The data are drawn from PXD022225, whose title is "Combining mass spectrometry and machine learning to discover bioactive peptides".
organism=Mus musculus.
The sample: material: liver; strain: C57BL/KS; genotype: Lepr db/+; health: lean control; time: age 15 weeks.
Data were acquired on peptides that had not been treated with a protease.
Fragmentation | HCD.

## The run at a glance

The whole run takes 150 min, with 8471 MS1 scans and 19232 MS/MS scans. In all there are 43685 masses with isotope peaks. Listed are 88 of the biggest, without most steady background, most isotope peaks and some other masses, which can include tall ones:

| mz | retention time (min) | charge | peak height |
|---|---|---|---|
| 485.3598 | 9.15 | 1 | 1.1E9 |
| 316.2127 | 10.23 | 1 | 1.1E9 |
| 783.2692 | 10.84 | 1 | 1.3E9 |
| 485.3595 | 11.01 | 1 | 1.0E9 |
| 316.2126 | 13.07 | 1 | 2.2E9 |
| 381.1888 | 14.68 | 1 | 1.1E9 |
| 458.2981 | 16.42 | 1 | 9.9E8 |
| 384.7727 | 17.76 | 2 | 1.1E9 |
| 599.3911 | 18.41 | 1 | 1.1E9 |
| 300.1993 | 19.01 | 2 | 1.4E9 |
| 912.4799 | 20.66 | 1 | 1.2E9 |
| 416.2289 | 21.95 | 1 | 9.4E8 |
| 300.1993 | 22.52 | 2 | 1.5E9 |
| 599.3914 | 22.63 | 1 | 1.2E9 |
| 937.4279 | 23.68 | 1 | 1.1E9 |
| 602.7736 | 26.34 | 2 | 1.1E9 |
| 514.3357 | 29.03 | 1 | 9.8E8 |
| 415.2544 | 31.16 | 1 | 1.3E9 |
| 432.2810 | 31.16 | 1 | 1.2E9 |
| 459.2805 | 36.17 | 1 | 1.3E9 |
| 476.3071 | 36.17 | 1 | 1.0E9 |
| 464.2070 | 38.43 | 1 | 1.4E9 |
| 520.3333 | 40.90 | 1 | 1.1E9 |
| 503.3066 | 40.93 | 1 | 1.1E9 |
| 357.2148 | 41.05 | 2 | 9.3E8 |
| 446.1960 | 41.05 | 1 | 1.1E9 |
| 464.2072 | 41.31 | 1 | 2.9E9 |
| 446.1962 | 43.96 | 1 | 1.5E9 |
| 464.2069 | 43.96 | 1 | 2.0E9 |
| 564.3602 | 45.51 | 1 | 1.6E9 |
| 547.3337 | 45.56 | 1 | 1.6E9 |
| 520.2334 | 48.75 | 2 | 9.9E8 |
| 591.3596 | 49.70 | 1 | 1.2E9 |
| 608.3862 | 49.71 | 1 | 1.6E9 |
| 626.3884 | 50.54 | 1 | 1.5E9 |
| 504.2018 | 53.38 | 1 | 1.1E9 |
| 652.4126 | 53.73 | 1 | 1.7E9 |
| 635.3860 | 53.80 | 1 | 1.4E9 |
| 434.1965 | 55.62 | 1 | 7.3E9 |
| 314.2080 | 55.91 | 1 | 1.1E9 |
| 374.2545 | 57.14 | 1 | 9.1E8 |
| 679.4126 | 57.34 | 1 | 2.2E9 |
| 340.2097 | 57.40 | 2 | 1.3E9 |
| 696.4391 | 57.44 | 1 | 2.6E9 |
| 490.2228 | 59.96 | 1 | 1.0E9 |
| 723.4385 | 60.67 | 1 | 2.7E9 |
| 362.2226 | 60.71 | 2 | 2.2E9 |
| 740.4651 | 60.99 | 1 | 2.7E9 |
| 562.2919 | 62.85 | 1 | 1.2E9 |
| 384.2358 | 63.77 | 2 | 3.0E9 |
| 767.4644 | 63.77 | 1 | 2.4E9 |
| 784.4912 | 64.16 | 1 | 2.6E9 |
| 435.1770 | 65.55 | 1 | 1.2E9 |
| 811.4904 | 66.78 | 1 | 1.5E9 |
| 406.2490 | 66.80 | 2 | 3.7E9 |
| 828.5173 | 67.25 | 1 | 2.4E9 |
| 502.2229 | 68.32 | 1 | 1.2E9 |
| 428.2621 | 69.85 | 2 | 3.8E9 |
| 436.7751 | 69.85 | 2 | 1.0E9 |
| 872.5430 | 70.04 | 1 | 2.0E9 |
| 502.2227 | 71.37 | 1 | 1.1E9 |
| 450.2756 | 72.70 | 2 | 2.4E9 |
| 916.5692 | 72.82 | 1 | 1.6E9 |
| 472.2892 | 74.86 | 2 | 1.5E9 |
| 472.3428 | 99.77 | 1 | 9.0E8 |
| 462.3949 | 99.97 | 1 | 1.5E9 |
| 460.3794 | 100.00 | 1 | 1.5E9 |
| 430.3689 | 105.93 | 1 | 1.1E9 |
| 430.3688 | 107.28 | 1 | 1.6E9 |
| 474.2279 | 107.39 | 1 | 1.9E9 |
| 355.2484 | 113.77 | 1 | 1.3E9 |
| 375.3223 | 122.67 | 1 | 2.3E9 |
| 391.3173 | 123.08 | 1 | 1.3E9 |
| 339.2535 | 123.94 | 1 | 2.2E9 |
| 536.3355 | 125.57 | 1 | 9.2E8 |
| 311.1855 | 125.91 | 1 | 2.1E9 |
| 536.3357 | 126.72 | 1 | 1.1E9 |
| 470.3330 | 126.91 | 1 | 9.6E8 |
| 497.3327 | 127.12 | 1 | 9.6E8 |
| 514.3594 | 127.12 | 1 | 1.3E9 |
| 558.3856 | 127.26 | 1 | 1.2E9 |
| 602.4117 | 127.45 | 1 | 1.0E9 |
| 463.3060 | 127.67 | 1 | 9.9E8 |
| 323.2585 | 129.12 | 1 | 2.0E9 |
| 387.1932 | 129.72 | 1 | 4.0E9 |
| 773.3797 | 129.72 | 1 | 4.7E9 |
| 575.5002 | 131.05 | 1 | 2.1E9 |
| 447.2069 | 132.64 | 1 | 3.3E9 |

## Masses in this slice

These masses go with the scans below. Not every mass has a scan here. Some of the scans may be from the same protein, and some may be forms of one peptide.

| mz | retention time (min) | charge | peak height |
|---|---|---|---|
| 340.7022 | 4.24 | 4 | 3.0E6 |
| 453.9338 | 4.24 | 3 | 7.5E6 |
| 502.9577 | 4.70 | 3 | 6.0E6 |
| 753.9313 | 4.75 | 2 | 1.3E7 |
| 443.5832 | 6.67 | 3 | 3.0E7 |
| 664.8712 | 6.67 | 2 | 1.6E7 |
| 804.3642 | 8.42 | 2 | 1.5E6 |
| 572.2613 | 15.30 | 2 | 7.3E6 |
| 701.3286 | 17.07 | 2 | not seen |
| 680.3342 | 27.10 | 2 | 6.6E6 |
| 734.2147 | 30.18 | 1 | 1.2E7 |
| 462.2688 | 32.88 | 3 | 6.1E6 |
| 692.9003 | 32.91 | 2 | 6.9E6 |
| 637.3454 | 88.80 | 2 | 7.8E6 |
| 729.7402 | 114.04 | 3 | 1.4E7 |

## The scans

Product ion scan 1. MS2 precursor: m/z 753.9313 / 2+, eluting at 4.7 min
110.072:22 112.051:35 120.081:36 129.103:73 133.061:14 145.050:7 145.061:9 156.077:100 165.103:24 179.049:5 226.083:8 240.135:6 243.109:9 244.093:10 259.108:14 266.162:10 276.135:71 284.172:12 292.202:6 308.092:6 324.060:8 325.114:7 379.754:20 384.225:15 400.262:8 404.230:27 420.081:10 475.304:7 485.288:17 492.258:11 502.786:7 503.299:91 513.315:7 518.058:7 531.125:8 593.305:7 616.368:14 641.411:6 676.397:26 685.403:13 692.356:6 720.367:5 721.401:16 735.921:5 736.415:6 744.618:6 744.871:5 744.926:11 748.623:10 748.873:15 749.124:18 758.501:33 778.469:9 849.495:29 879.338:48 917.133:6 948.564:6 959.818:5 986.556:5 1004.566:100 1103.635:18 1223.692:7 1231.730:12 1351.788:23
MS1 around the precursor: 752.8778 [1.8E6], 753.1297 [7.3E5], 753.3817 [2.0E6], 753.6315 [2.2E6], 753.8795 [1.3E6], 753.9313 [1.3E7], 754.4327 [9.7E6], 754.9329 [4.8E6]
Ranked matches:
1) FQKVPEHKTKKH - very high, 99%
Fragment ions:
110.072 22 imm(H)
112.051 35 unassigned
120.081 36 imm(F)
129.103 73 unassigned
133.061 14 unassigned
145.050 7 unassigned
145.061 9 unassigned
156.077 100 y1
165.103 24 unassigned
179.049 5 unassigned
226.083 8 unassigned
240.135 6 unassigned
243.109 9 unassigned
244.093 10 unassigned
259.108 14 b2-NH3
266.162 10 y2-H2O
276.135 71 b2
284.172 12 y2
292.202 6 unassigned
308.092 6 unassigned
324.060 8 unassigned
325.114 7 unassigned
379.754 20 unassigned
384.225 15 unassigned
400.262 8 unassigned
404.230 27 b3
420.081 10 unassigned
475.304 7 a4
485.288 17 b4-H2O
492.258 11 int. PEHK
502.786 7 y8++
503.299 91 b4
513.315 7 y4
518.058 7 unassigned
531.125 8 unassigned
593.305 7 int. PEHKT
616.368 14 y10++
641.411 6 y5
676.397 26 b11++
685.403 13 unassigned
692.356 6 unassigned
720.367 5 unassigned
721.401 16 int. PEHKTK
735.921 5 unassigned
736.415 6 unassigned
744.618 6 unassigned
744.871 5 unassigned
744.926 11 p-H2O++
748.623 10 unassigned
748.873 15 unassigned
749.124 18 unassigned
758.501 33 unassigned
778.469 9 y6
849.495 29 unassigned
879.338 48 unassigned
917.133 6 unassigned
948.564 6 unassigned
959.818 5 unassigned
986.556 5 y8-H2O
1004.566 100 y8
1103.635 18 y9
1223.692 7 b10
1231.730 12 y10
1351.788 23 b11

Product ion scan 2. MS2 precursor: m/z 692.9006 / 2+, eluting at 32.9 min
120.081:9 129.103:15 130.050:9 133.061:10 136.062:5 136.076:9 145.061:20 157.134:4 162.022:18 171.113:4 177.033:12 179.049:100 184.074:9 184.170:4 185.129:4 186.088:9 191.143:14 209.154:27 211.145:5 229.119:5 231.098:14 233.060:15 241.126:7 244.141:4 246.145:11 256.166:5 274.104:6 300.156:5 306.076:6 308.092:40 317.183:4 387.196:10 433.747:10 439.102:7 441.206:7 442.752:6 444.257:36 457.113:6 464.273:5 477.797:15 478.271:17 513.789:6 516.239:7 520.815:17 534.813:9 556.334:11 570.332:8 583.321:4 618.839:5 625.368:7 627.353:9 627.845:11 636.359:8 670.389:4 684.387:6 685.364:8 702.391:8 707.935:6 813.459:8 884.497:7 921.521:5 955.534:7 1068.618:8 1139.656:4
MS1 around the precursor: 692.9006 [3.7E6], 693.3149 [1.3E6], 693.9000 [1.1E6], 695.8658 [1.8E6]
Ranked matches:
1) SRVTPGSKAAIANL - very high, 99%
Fragment ions:
120.081 9 unassigned
129.103 15 unassigned
130.050 9 unassigned
133.061 10 unassigned
136.062 5 unassigned
136.076 9 unassigned
145.061 20 unassigned
157.134 4 unassigned
162.022 18 unassigned
171.113 4 unassigned
177.033 12 unassigned
179.049 100 unassigned
184.074 9 unassigned
184.170 4 unassigned
185.129 4 unassigned
186.088 9 unassigned
191.143 14 unassigned
209.154 27 unassigned
211.145 5 unassigned
229.119 5 y2-NH3
231.098 14 unassigned
233.060 15 unassigned
241.126 7 unassigned
244.141 4 b2
246.145 11 y2
256.166 5 int. AAI
274.104 6 unassigned
300.156 5 y3-NH3
306.076 6 unassigned
308.092 40 unassigned
317.183 4 y3
387.196 10 unassigned
433.747 10 b9-H2O++
439.102 7 unassigned
441.206 7 unassigned
442.752 6 b9++
444.257 36 b4
457.113 6 unassigned
464.273 5 unassigned
477.797 15 unassigned
478.271 17 b10++
513.789 6 unassigned
516.239 7 unassigned
520.815 17 unassigned
534.813 9 b11++
556.334 11 unassigned
570.332 8 b12++
583.321 4 unassigned
618.839 5 b13-NH3++
625.368 7 unassigned
627.353 9 b13++
627.845 11 unassigned
636.359 8 unassigned
670.389 4 unassigned
684.387 6 p-NH3++
685.364 8 b7
702.391 8 unassigned
707.935 6 unassigned
813.459 8 b8
884.497 7 b9
921.521 5 unassigned
955.534 7 b10
1068.618 8 b11
1139.656 4 b12

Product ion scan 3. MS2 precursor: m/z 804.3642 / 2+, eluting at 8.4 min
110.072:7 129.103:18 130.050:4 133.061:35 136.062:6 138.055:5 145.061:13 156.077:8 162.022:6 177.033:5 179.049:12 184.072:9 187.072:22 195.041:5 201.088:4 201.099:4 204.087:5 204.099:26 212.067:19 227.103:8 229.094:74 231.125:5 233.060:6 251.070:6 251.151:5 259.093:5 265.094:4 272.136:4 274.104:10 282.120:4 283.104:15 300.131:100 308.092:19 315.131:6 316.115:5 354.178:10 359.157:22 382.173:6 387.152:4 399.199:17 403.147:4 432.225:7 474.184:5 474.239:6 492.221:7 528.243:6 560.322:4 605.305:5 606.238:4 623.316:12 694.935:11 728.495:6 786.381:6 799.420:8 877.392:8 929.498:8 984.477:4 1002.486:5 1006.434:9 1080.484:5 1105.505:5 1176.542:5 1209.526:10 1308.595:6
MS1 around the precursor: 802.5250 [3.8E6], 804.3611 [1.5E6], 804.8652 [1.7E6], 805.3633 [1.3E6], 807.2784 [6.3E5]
Ranked matches:
1) NNAVESKTSASGEEAN - high, 90%
Fragment ions:
110.072 7 unassigned
129.103 18 unassigned
130.050 4 unassigned
133.061 35 y1
136.062 6 unassigned
138.055 5 unassigned
145.061 13 int. SG
156.077 8 unassigned
162.022 6 unassigned
177.033 5 unassigned
179.049 12 unassigned
184.072 9 unassigned
187.072 22 y2-NH3
195.041 5 unassigned
201.088 4 int. EA
201.099 4 a2
204.087 5 unassigned
204.099 26 y2
212.067 19 b2-NH3
227.103 8 unassigned
229.094 74 b2
231.125 5 unassigned
233.060 6 unassigned
251.070 6 unassigned
251.151 5 unassigned
259.093 5 int. EE
265.094 4 unassigned
272.136 4 a3
274.104 10 int. SGE
282.120 4 b3-H2O
283.104 15 b3-NH3
300.131 100 b3
308.092 19 unassigned
315.131 6 y3-H2O
316.115 5 y3-NH3
354.178 10 unassigned
359.157 22 unassigned
382.173 6 b4-NH3
387.152 4 int. GEEA
399.199 17 b4
403.147 4 int. SGEE
432.225 7 unassigned
474.184 5 unassigned
474.239 6 unassigned
492.221 7 unassigned
528.243 6 b5
560.322 4 unassigned
605.305 5 unassigned
606.238 4 y6
623.316 12 unassigned
694.935 11 unassigned
728.495 6 unassigned
786.381 6 unassigned
799.420 8 unassigned
877.392 8 unassigned
929.498 8 unassigned
984.477 4 b10-H2O
1002.486 5 b10
1006.434 9 unassigned
1080.484 5 y11
1105.505 5 unassigned
1176.542 5 unassigned
1209.526 10 y12
1308.595 6 y13

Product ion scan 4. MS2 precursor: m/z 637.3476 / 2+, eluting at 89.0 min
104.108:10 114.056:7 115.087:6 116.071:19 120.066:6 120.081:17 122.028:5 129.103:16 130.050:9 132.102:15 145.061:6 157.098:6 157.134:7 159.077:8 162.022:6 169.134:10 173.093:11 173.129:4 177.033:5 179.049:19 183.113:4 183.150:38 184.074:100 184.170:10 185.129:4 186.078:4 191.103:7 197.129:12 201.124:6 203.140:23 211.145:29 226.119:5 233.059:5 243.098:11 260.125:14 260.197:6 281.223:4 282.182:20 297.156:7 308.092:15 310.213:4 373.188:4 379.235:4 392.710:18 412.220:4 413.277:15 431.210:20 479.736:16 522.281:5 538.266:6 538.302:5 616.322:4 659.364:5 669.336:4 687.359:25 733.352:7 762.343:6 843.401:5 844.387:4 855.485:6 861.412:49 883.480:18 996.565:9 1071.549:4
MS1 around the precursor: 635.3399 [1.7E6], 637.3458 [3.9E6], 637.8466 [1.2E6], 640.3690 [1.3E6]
Ranked matches:
1) VGGKDFEQPLAI - high, 90%
Fragment ions:
104.108 10 unassigned
114.056 7 unassigned
115.087 6 unassigned
116.071 19 unassigned
120.066 6 unassigned
120.081 17 imm(F)
122.028 5 unassigned
129.103 16 a2
130.050 9 unassigned
132.102 15 y1
145.061 6 unassigned
157.098 6 b2
157.134 7 unassigned
159.077 8 unassigned
162.022 6 unassigned
169.134 10 unassigned
173.093 11 unassigned
173.129 4 unassigned
177.033 5 unassigned
179.049 19 unassigned
183.113 4 unassigned
183.150 38 unassigned
184.074 100 unassigned
184.170 10 unassigned
185.129 4 y2-H2O
186.078 4 unassigned
191.103 7 unassigned
197.129 12 unassigned
201.124 6 unassigned
203.140 23 y2
211.145 29 unassigned
226.119 5 unassigned
233.059 5 unassigned
243.098 11 unassigned
260.125 14 unassigned
260.197 6 unassigned
281.223 4 unassigned
282.182 20 int. PLA
297.156 7 unassigned
308.092 15 unassigned
310.213 4 unassigned
373.188 4 unassigned
379.235 4 unassigned
392.710 18 unassigned
412.220 4 unassigned
413.277 15 y4
431.210 20 b8++
479.736 16 b9++
522.281 5 unassigned
538.266 6 unassigned
538.302 5 unassigned
616.322 4 unassigned
659.364 5 unassigned
669.336 4 unassigned
687.359 25 unassigned
733.352 7 b7
762.343 6 unassigned
843.401 5 b8-H2O
844.387 4 b8-NH3
855.485 6 unassigned
861.412 49 b8
883.480 18 unassigned
996.565 9 unassigned
1071.549 4 b10

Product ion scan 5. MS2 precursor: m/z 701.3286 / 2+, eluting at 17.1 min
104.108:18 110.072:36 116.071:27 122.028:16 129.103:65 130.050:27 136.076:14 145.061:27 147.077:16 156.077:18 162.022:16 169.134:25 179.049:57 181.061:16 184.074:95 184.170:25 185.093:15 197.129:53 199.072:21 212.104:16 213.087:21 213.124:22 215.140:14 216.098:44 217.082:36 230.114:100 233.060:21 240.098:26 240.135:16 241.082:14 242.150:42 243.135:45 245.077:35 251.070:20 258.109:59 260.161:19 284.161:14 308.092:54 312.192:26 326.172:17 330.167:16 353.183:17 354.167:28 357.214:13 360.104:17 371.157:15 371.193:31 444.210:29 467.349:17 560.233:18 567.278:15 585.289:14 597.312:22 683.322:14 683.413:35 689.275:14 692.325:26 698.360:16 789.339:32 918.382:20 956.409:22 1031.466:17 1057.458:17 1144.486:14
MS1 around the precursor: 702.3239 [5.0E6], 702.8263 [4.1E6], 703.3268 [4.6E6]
Ranked matches:
1) QEILESDGKGDPN - high, 90%
Fragment ions:
104.108 18 unassigned
110.072 36 unassigned
116.071 27 unassigned
122.028 16 unassigned
129.103 65 unassigned
130.050 27 unassigned
136.076 14 unassigned
145.061 27 unassigned
147.077 16 unassigned
156.077 18 unassigned
162.022 16 unassigned
169.134 25 unassigned
179.049 57 unassigned
181.061 16 unassigned
184.074 95 unassigned
184.170 25 unassigned
185.093 15 unassigned
197.129 53 unassigned
199.072 21 unassigned
212.104 16 y2-H2O
213.087 21 y2-NH3
213.124 22 unassigned
215.140 14 unassigned
216.098 44 unassigned
217.082 36 unassigned
230.114 100 y2
233.060 21 unassigned
240.098 26 b2-H2O
240.135 16 unassigned
241.082 14 b2-NH3
242.150 42 unassigned
243.135 45 unassigned
245.077 35 unassigned
251.070 20 unassigned
258.109 59 b2
260.161 19 unassigned
284.161 14 unassigned
308.092 54 unassigned
312.192 26 unassigned
326.172 17 unassigned
330.167 16 int. LES
353.183 17 b3-H2O
354.167 28 b3-NH3
357.214 13 unassigned
360.104 17 unassigned
371.157 15 unassigned
371.193 31 b3
444.210 29 unassigned
467.349 17 unassigned
560.233 18 unassigned
567.278 15 unassigned
585.289 14 unassigned
597.312 22 unassigned
683.322 14 b6-NH3
683.413 35 unassigned
689.275 14 unassigned
692.325 26 p-H2O++
698.360 16 unassigned
789.339 32 y8
918.382 20 y9
956.409 22 unassigned
1031.466 17 y10
1057.458 17 unassigned
1144.486 14 unassigned

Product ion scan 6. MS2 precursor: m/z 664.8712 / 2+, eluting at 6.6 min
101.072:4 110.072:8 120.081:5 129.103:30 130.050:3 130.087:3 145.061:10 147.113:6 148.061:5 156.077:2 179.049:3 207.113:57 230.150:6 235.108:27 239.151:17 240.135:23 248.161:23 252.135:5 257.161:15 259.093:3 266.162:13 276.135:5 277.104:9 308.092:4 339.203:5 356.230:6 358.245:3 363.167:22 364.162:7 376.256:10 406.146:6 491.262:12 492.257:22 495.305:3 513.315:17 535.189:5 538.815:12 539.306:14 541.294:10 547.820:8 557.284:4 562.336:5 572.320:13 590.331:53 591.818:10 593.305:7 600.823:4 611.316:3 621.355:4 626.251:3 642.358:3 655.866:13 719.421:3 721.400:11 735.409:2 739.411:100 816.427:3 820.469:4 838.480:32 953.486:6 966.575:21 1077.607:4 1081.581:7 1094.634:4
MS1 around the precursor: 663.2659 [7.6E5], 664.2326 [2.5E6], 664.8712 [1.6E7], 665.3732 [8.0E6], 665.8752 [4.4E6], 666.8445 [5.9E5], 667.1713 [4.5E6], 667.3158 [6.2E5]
Ranked matches:
1) SFQKVPEHKTK - very high, 99%
Fragment ions:
101.072 4 imm(Q)
110.072 8 imm(H)
120.081 5 imm(F)
129.103 30 y1-H2O
130.050 3 unassigned
130.087 3 y1-NH3
145.061 10 unassigned
147.113 6 y1
148.061 5 unassigned
156.077 2 unassigned
179.049 3 unassigned
207.113 57 a2
230.150 6 y2-H2O
235.108 27 b2
239.151 17 unassigned
240.135 23 unassigned
248.161 23 y2
252.135 5 unassigned
257.161 15 int. QK
259.093 3 unassigned
266.162 13 int. HK
276.135 5 int. FQ
277.104 9 unassigned
308.092 4 unassigned
339.203 5 unassigned
356.230 6 int. QKV
358.245 3 y3-H2O
363.167 22 b3
364.162 7 int. PEH
376.256 10 y3
406.146 6 unassigned
491.262 12 b4
492.257 22 int. PEHK
495.305 3 y4-H2O
513.315 17 y4
535.189 5 unassigned
538.815 12 y9-H2O++
539.306 14 y9-NH3++
541.294 10 b9++
547.820 8 y9++
557.284 4 unassigned
562.336 5 a5
572.320 13 b5-H2O
590.331 53 b5
591.818 10 b10++
593.305 7 int. PEHKT
600.823 4 unassigned
611.316 3 unassigned
621.355 4 y10++
626.251 3 unassigned
642.358 3 y5
655.866 13 p-H2O++
719.421 3 unassigned
721.400 11 y6-H2O
735.409 2 unassigned
739.411 100 y6
816.427 3 b7
820.469 4 y7-H2O
838.480 32 y7
953.486 6 b8
966.575 21 y8
1077.607 4 y9-NH3
1081.581 7 b9
1094.634 4 y9

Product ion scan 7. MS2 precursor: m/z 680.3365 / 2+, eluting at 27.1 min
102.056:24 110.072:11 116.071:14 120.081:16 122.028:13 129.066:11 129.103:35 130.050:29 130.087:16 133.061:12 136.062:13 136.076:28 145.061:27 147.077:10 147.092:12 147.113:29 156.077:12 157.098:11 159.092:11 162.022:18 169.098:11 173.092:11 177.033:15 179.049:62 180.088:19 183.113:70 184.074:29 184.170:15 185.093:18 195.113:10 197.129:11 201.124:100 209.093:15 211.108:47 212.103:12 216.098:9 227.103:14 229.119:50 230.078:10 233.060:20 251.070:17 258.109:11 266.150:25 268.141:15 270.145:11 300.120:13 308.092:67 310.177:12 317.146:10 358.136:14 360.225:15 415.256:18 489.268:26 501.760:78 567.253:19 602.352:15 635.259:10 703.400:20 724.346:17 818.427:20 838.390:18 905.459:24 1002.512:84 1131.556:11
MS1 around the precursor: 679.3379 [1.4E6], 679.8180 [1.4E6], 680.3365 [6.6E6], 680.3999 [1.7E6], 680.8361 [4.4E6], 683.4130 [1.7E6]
Ranked matches:
1) EVEPSDTIENVK - very high, 99%
Fragment ions:
102.056 24 a1
110.072 11 unassigned
116.071 14 unassigned
120.081 16 unassigned
122.028 13 unassigned
129.066 11 unassigned
129.103 35 y1-H2O
130.050 29 unassigned
130.087 16 y1-NH3
133.061 12 unassigned
136.062 13 unassigned
136.076 28 unassigned
145.061 27 unassigned
147.077 10 unassigned
147.092 12 unassigned
147.113 29 y1
156.077 12 unassigned
157.098 11 unassigned
159.092 11 unassigned
162.022 18 unassigned
169.098 11 unassigned
173.092 11 unassigned
177.033 15 unassigned
179.049 62 unassigned
180.088 19 unassigned
183.113 70 unassigned
184.074 29 unassigned
184.170 15 unassigned
185.093 18 unassigned
195.113 10 unassigned
197.129 11 unassigned
201.124 100 a2
209.093 15 unassigned
211.108 47 b2-H2O
212.103 12 unassigned
216.098 9 unassigned
227.103 14 unassigned
229.119 50 b2
230.078 10 unassigned
233.060 20 unassigned
251.070 17 unassigned
258.109 11 unassigned
266.150 25 unassigned
268.141 15 unassigned
270.145 11 unassigned
300.120 13 int. PSD
308.092 67 unassigned
310.177 12 unassigned
317.146 10 unassigned
358.136 14 unassigned
360.225 15 y3
415.256 18 unassigned
489.268 26 y4
501.760 78 y9++
567.253 19 unassigned
602.352 15 y5
635.259 10 unassigned
703.400 20 y6
724.346 17 unassigned
818.427 20 y7
838.390 18 unassigned
905.459 24 y8
1002.512 84 y9
1131.556 11 y10

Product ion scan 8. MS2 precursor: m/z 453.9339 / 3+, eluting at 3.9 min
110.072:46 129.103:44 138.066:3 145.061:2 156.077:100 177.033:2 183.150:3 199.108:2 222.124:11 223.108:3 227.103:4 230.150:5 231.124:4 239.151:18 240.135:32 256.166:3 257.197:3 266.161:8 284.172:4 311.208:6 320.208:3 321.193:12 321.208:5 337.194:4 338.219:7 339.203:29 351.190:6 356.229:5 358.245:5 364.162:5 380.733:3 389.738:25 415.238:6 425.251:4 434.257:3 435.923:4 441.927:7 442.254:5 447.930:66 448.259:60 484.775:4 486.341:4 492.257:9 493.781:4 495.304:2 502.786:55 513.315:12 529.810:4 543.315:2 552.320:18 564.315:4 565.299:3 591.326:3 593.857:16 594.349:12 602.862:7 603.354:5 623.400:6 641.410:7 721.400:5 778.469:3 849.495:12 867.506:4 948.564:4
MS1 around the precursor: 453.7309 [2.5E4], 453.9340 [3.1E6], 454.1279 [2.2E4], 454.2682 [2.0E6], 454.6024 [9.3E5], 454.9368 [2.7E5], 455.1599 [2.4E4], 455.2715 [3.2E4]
Relative to scan 1, this peptide measures about 147.07 Da lighter. Recurring here: that scan's y1, y2, y4, y5, y6 and y8++. Shifted by that mass, divided by the ion's charge: scan 1's b4 to 356.23 (b3 here), b11++ to 602.86 (b10++ here).
Ranked matches:
1) QKVPEHKTKKH - very high, 99%
Fragment ions:
110.072 46 imm(H)
129.103 44 unassigned
138.066 3 y1-H2O
145.061 2 unassigned
156.077 100 y1
177.033 2 unassigned
183.150 3 unassigned
199.108 2 int. PE-CO
222.124 11 unassigned
223.108 3 unassigned
227.103 4 int. PE
230.150 5 int. KT
231.124 4 unassigned
239.151 18 b2-H2O
240.135 32 b2-NH3
256.166 3 unassigned
257.197 3 int. KK
266.161 8 y2-H2O
284.172 4 y2
311.208 6 unassigned
320.208 3 unassigned
321.193 12 unassigned
321.208 5 y5++
337.194 4 unassigned
338.219 7 b3-H2O
339.203 29 b3-NH3
351.190 6 b6-H2O++
356.229 5 b3
358.245 5 int. KTK
364.162 5 int. PEH
380.733 3 y6-H2O++
389.738 25 y6++
415.238 6 b7-H2O++
425.251 4 unassigned
434.257 3 unassigned
435.923 4 unassigned
441.927 7 unassigned
442.254 5 unassigned
447.930 66 p-H2O+++
448.259 60 p-NH3+++
484.775 4 unassigned
486.341 4 int. KTKK
492.257 9 int. PEHK
493.781 4 y8-H2O++
495.304 2 y4-H2O
502.786 55 y8++
513.315 12 y4
529.810 4 b9-H2O++
543.315 2 y9-H2O++
552.320 18 y9++
564.315 4 b5-H2O
565.299 3 b5-NH3
591.326 3 unassigned
593.857 16 b10-H2O++
594.349 12 b10-NH3++
602.862 7 b10++
603.354 5 unassigned
623.400 6 y5-H2O
641.410 7 y5
721.400 5 int. PEHKTK
778.469 3 y6
849.495 12 unassigned
867.506 4 unassigned
948.564 4 unassigned

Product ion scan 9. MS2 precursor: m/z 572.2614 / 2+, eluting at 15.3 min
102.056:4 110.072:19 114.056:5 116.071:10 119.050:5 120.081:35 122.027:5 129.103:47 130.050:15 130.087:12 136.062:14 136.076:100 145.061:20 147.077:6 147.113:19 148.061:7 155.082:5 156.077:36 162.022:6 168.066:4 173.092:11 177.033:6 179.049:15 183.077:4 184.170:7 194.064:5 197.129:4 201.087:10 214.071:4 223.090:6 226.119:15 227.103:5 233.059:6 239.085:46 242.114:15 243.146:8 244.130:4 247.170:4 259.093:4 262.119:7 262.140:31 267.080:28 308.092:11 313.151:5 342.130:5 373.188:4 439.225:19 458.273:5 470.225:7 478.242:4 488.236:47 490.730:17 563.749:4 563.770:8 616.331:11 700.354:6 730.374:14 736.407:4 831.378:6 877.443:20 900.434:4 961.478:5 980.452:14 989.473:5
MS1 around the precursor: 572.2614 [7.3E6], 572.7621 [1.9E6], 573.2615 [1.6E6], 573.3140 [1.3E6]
Ranked matches:
1) YCFNKPEDK - very high, 99%
Fragment ions:
102.056 4 imm(E)
110.072 19 unassigned
114.056 5 unassigned
116.071 10 unassigned
119.050 5 unassigned
120.081 35 imm(F)
122.027 5 unassigned
129.103 47 y1-H2O
130.050 15 unassigned
130.087 12 y1-NH3
136.062 14 unassigned
136.076 100 imm(Y)
145.061 20 unassigned
147.077 6 unassigned
147.113 19 y1
148.061 7 unassigned
155.082 5 unassigned
156.077 36 unassigned
162.022 6 unassigned
168.066 4 unassigned
173.092 11 unassigned
177.033 6 unassigned
179.049 15 unassigned
183.077 4 unassigned
184.170 7 unassigned
194.064 5 unassigned
197.129 4 unassigned
201.087 10 unassigned
214.071 4 unassigned
223.090 6 unassigned
226.119 15 unassigned
227.103 5 int. PE
233.059 6 unassigned
239.085 46 a2
242.114 15 unassigned
243.146 8 int. NK
244.130 4 y2-H2O
247.170 4 unassigned
259.093 4 unassigned
262.119 7 int. FN
262.140 31 y2
267.080 28 b2
308.092 11 unassigned
313.151 5 unassigned
342.130 5 int. PED
373.188 4 unassigned
439.225 19 y7++
458.273 5 unassigned
470.225 7 y4-H2O
478.242 4 unassigned
488.236 47 y4
490.730 17 y8++
563.749 4 p-NH3++
563.770 8 unassigned
616.331 11 y5
700.354 6 unassigned
730.374 14 y6
736.407 4 unassigned
831.378 6 unassigned
877.443 20 y7
900.434 4 unassigned
961.478 5 unassigned
980.452 14 y8
989.473 5 unassigned

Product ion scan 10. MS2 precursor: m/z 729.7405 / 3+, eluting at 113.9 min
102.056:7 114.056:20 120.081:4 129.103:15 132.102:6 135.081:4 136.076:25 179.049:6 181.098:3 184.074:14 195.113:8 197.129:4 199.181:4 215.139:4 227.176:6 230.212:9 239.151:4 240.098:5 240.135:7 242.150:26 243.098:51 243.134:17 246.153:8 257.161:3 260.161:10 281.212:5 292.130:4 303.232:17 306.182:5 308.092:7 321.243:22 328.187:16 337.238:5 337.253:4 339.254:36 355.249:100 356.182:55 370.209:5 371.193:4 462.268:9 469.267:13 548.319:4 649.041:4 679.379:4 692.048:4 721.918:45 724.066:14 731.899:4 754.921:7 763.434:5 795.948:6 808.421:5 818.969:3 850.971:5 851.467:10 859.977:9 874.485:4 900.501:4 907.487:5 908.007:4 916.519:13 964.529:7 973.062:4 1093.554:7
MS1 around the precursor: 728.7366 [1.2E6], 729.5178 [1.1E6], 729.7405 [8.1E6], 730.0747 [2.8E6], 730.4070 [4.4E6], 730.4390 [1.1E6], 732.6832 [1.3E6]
Ranked matches:
1) (+42.01)-AELIQKKLQGEVEKYQQL - very high, 99%
Fragment ions:
102.056 7 imm(E)
114.056 20 b1
120.081 4 unassigned
129.103 15 unassigned
132.102 6 y1
135.081 4 unassigned
136.076 25 imm(Y)
179.049 6 unassigned
181.098 3 unassigned
184.074 14 unassigned
195.113 8 unassigned
197.129 4 unassigned
199.181 4 int. LI-CO
215.139 4 unassigned
227.176 6 int. LI
230.212 9 unassigned
239.151 4 unassigned
240.098 5 unassigned
240.135 7 unassigned
242.150 26 y2-H2O
243.098 51 b2
243.134 17 y2-NH3
246.153 8 unassigned
257.161 3 int. QK
260.161 10 y2
281.212 5 unassigned
292.130 4 int. YQ
303.232 17 unassigned
306.182 5 unassigned
308.092 7 unassigned
321.243 22 unassigned
328.187 16 a3
337.238 5 unassigned
337.253 4 unassigned
339.254 36 unassigned
355.249 100 unassigned
356.182 55 b3
370.209 5 y3-H2O
371.193 4 y3-NH3
462.268 9 unassigned
469.267 13 b4
548.319 4 unassigned
649.041 4 y16+++
679.379 4 y5
692.048 4 unassigned
721.918 45 unassigned
724.066 14 p-NH3+++
731.899 4 y12++
754.921 7 b13++
763.434 5 unassigned
795.948 6 y13++
808.421 5 y6
818.969 3 b14++
850.971 5 y14-H2O++
851.467 10 y14-NH3++
859.977 9 y14++
874.485 4 unassigned
900.501 4 b15++
907.487 5 y7
908.007 4 y15-NH3++
916.519 13 y15++
964.529 7 b16++
973.062 4 y16++
1093.554 7 y9

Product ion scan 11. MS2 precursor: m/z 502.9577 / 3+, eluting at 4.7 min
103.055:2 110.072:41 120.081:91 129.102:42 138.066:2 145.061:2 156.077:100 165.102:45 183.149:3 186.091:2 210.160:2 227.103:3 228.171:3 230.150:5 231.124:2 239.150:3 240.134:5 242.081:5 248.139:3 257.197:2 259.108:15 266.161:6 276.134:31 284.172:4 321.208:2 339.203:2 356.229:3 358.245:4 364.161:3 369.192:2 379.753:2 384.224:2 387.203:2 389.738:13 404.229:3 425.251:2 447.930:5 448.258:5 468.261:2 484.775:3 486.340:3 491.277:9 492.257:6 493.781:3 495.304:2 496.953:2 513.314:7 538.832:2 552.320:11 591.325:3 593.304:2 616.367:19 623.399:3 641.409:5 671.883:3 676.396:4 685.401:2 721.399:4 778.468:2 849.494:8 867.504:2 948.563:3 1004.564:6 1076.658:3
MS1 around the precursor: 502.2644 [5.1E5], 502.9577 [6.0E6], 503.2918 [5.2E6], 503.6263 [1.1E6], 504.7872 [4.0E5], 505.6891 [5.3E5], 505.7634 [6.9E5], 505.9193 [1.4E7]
The same neutral mass as scan 1, in a different charge state and at about the same time. Shared peaks include that scan's b11++, y1, y2, y4, y5, y6, y8 and y10++.
Ranked matches:
1) FQKVPEHKTKKH - very high, 99%
Fragment ions:
103.055 2 unassigned
110.072 41 imm(H)
120.081 91 imm(F)
129.102 42 unassigned
138.066 2 y1-H2O
145.061 2 unassigned
156.077 100 y1
165.102 45 unassigned
183.149 3 unassigned
186.091 2 unassigned
210.160 2 unassigned
227.103 3 int. PE
228.171 3 int. KV
230.150 5 int. KT
231.124 2 unassigned
239.150 3 unassigned
240.134 5 unassigned
242.081 5 unassigned
248.139 3 a2
257.197 2 int. KK
259.108 15 b2-NH3
266.161 6 y2-H2O
276.134 31 b2
284.172 4 y2
321.208 2 y5++
339.203 2 unassigned
356.229 3 int. QKV
358.245 4 int. KTK
364.161 3 int. PEH
369.192 2 unassigned
379.753 2 unassigned
384.224 2 unassigned
387.203 2 b3-NH3
389.738 13 y6++
404.229 3 b3
425.251 2 unassigned
447.930 5 unassigned
448.258 5 unassigned
468.261 2 unassigned
484.775 3 unassigned
486.340 3 int. KTKK
491.277 9 unassigned
492.257 6 int. PEHK
493.781 3 y8-H2O++
495.304 2 y4-H2O
496.953 2 p-H2O+++
513.314 7 y4
538.832 2 unassigned
552.320 11 y9++
591.325 3 unassigned
593.304 2 int. PEHKT
616.367 19 y10++
623.399 3 y5-H2O
641.409 5 y5
671.883 3 y11-NH3++
676.396 4 b11++
685.401 2 unassigned
721.399 4 int. PEHKTK
778.468 2 y6
849.494 8 unassigned
867.504 2 unassigned
948.563 3 unassigned
1004.564 6 y8
1076.658 3 unassigned

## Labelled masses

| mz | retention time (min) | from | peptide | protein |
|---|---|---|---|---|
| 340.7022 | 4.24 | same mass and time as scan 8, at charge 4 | QKVPEHKTKKH | Vkorc1 |
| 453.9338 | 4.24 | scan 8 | QKVPEHKTKKH | Vkorc1 |
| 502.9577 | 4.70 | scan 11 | FQKVPEHKTKKH | Vkorc1 |
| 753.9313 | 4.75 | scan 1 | FQKVPEHKTKKH | Vkorc1 |
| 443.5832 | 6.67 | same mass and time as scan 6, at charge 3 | SFQKVPEHKTK | Vkorc1 |
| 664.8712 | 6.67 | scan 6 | SFQKVPEHKTK | Vkorc1 |
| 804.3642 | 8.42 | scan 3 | NNAVESKTSASGEEAN | Pdlim1 |
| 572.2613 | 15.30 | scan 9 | YCFNKPEDK | Rps27a |
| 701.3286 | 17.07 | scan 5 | QEILESDGKGDPN | Pdlim1 |
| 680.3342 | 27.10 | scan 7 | EVEPSDTIENVK | Rps27a (or a close relative) |
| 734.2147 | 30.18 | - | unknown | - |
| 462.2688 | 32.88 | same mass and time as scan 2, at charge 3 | SRVTPGSKAAIANL | Pdlim1 |
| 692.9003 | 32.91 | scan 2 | SRVTPGSKAAIANL | Pdlim1 |
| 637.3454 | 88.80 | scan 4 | VGGKDFEQPLAI | Pdlim1 |
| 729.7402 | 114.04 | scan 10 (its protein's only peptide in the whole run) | (+42.01)-AELIQKKLQGEVEKYQQL | Pfdn6 (rests on one peptide) |

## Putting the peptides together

- Scans 1, 6, 8 and 11: 3 peptides of Vitamin K epoxide reductase complex subunit 1 (Vkorc1, Q9CRC0). These scans cover residues 149-161 of its 161 residues.
- Scans 2, 3, 4 and 5: 4 peptides of PDZ and LIM domain protein 1 (Pdlim1, O70400). These scans cover residues 19-44, 158-173 and 218-230 of its 327 residues.
- Scans 7 and 9: 2 peptides of Ubiquitin-ribosomal protein eS31 fusion protein (Rps27a, P62983). These scans cover residues 16-27 and 148-156 of its 156 residues. 1 of the peptides could also come from a close relative.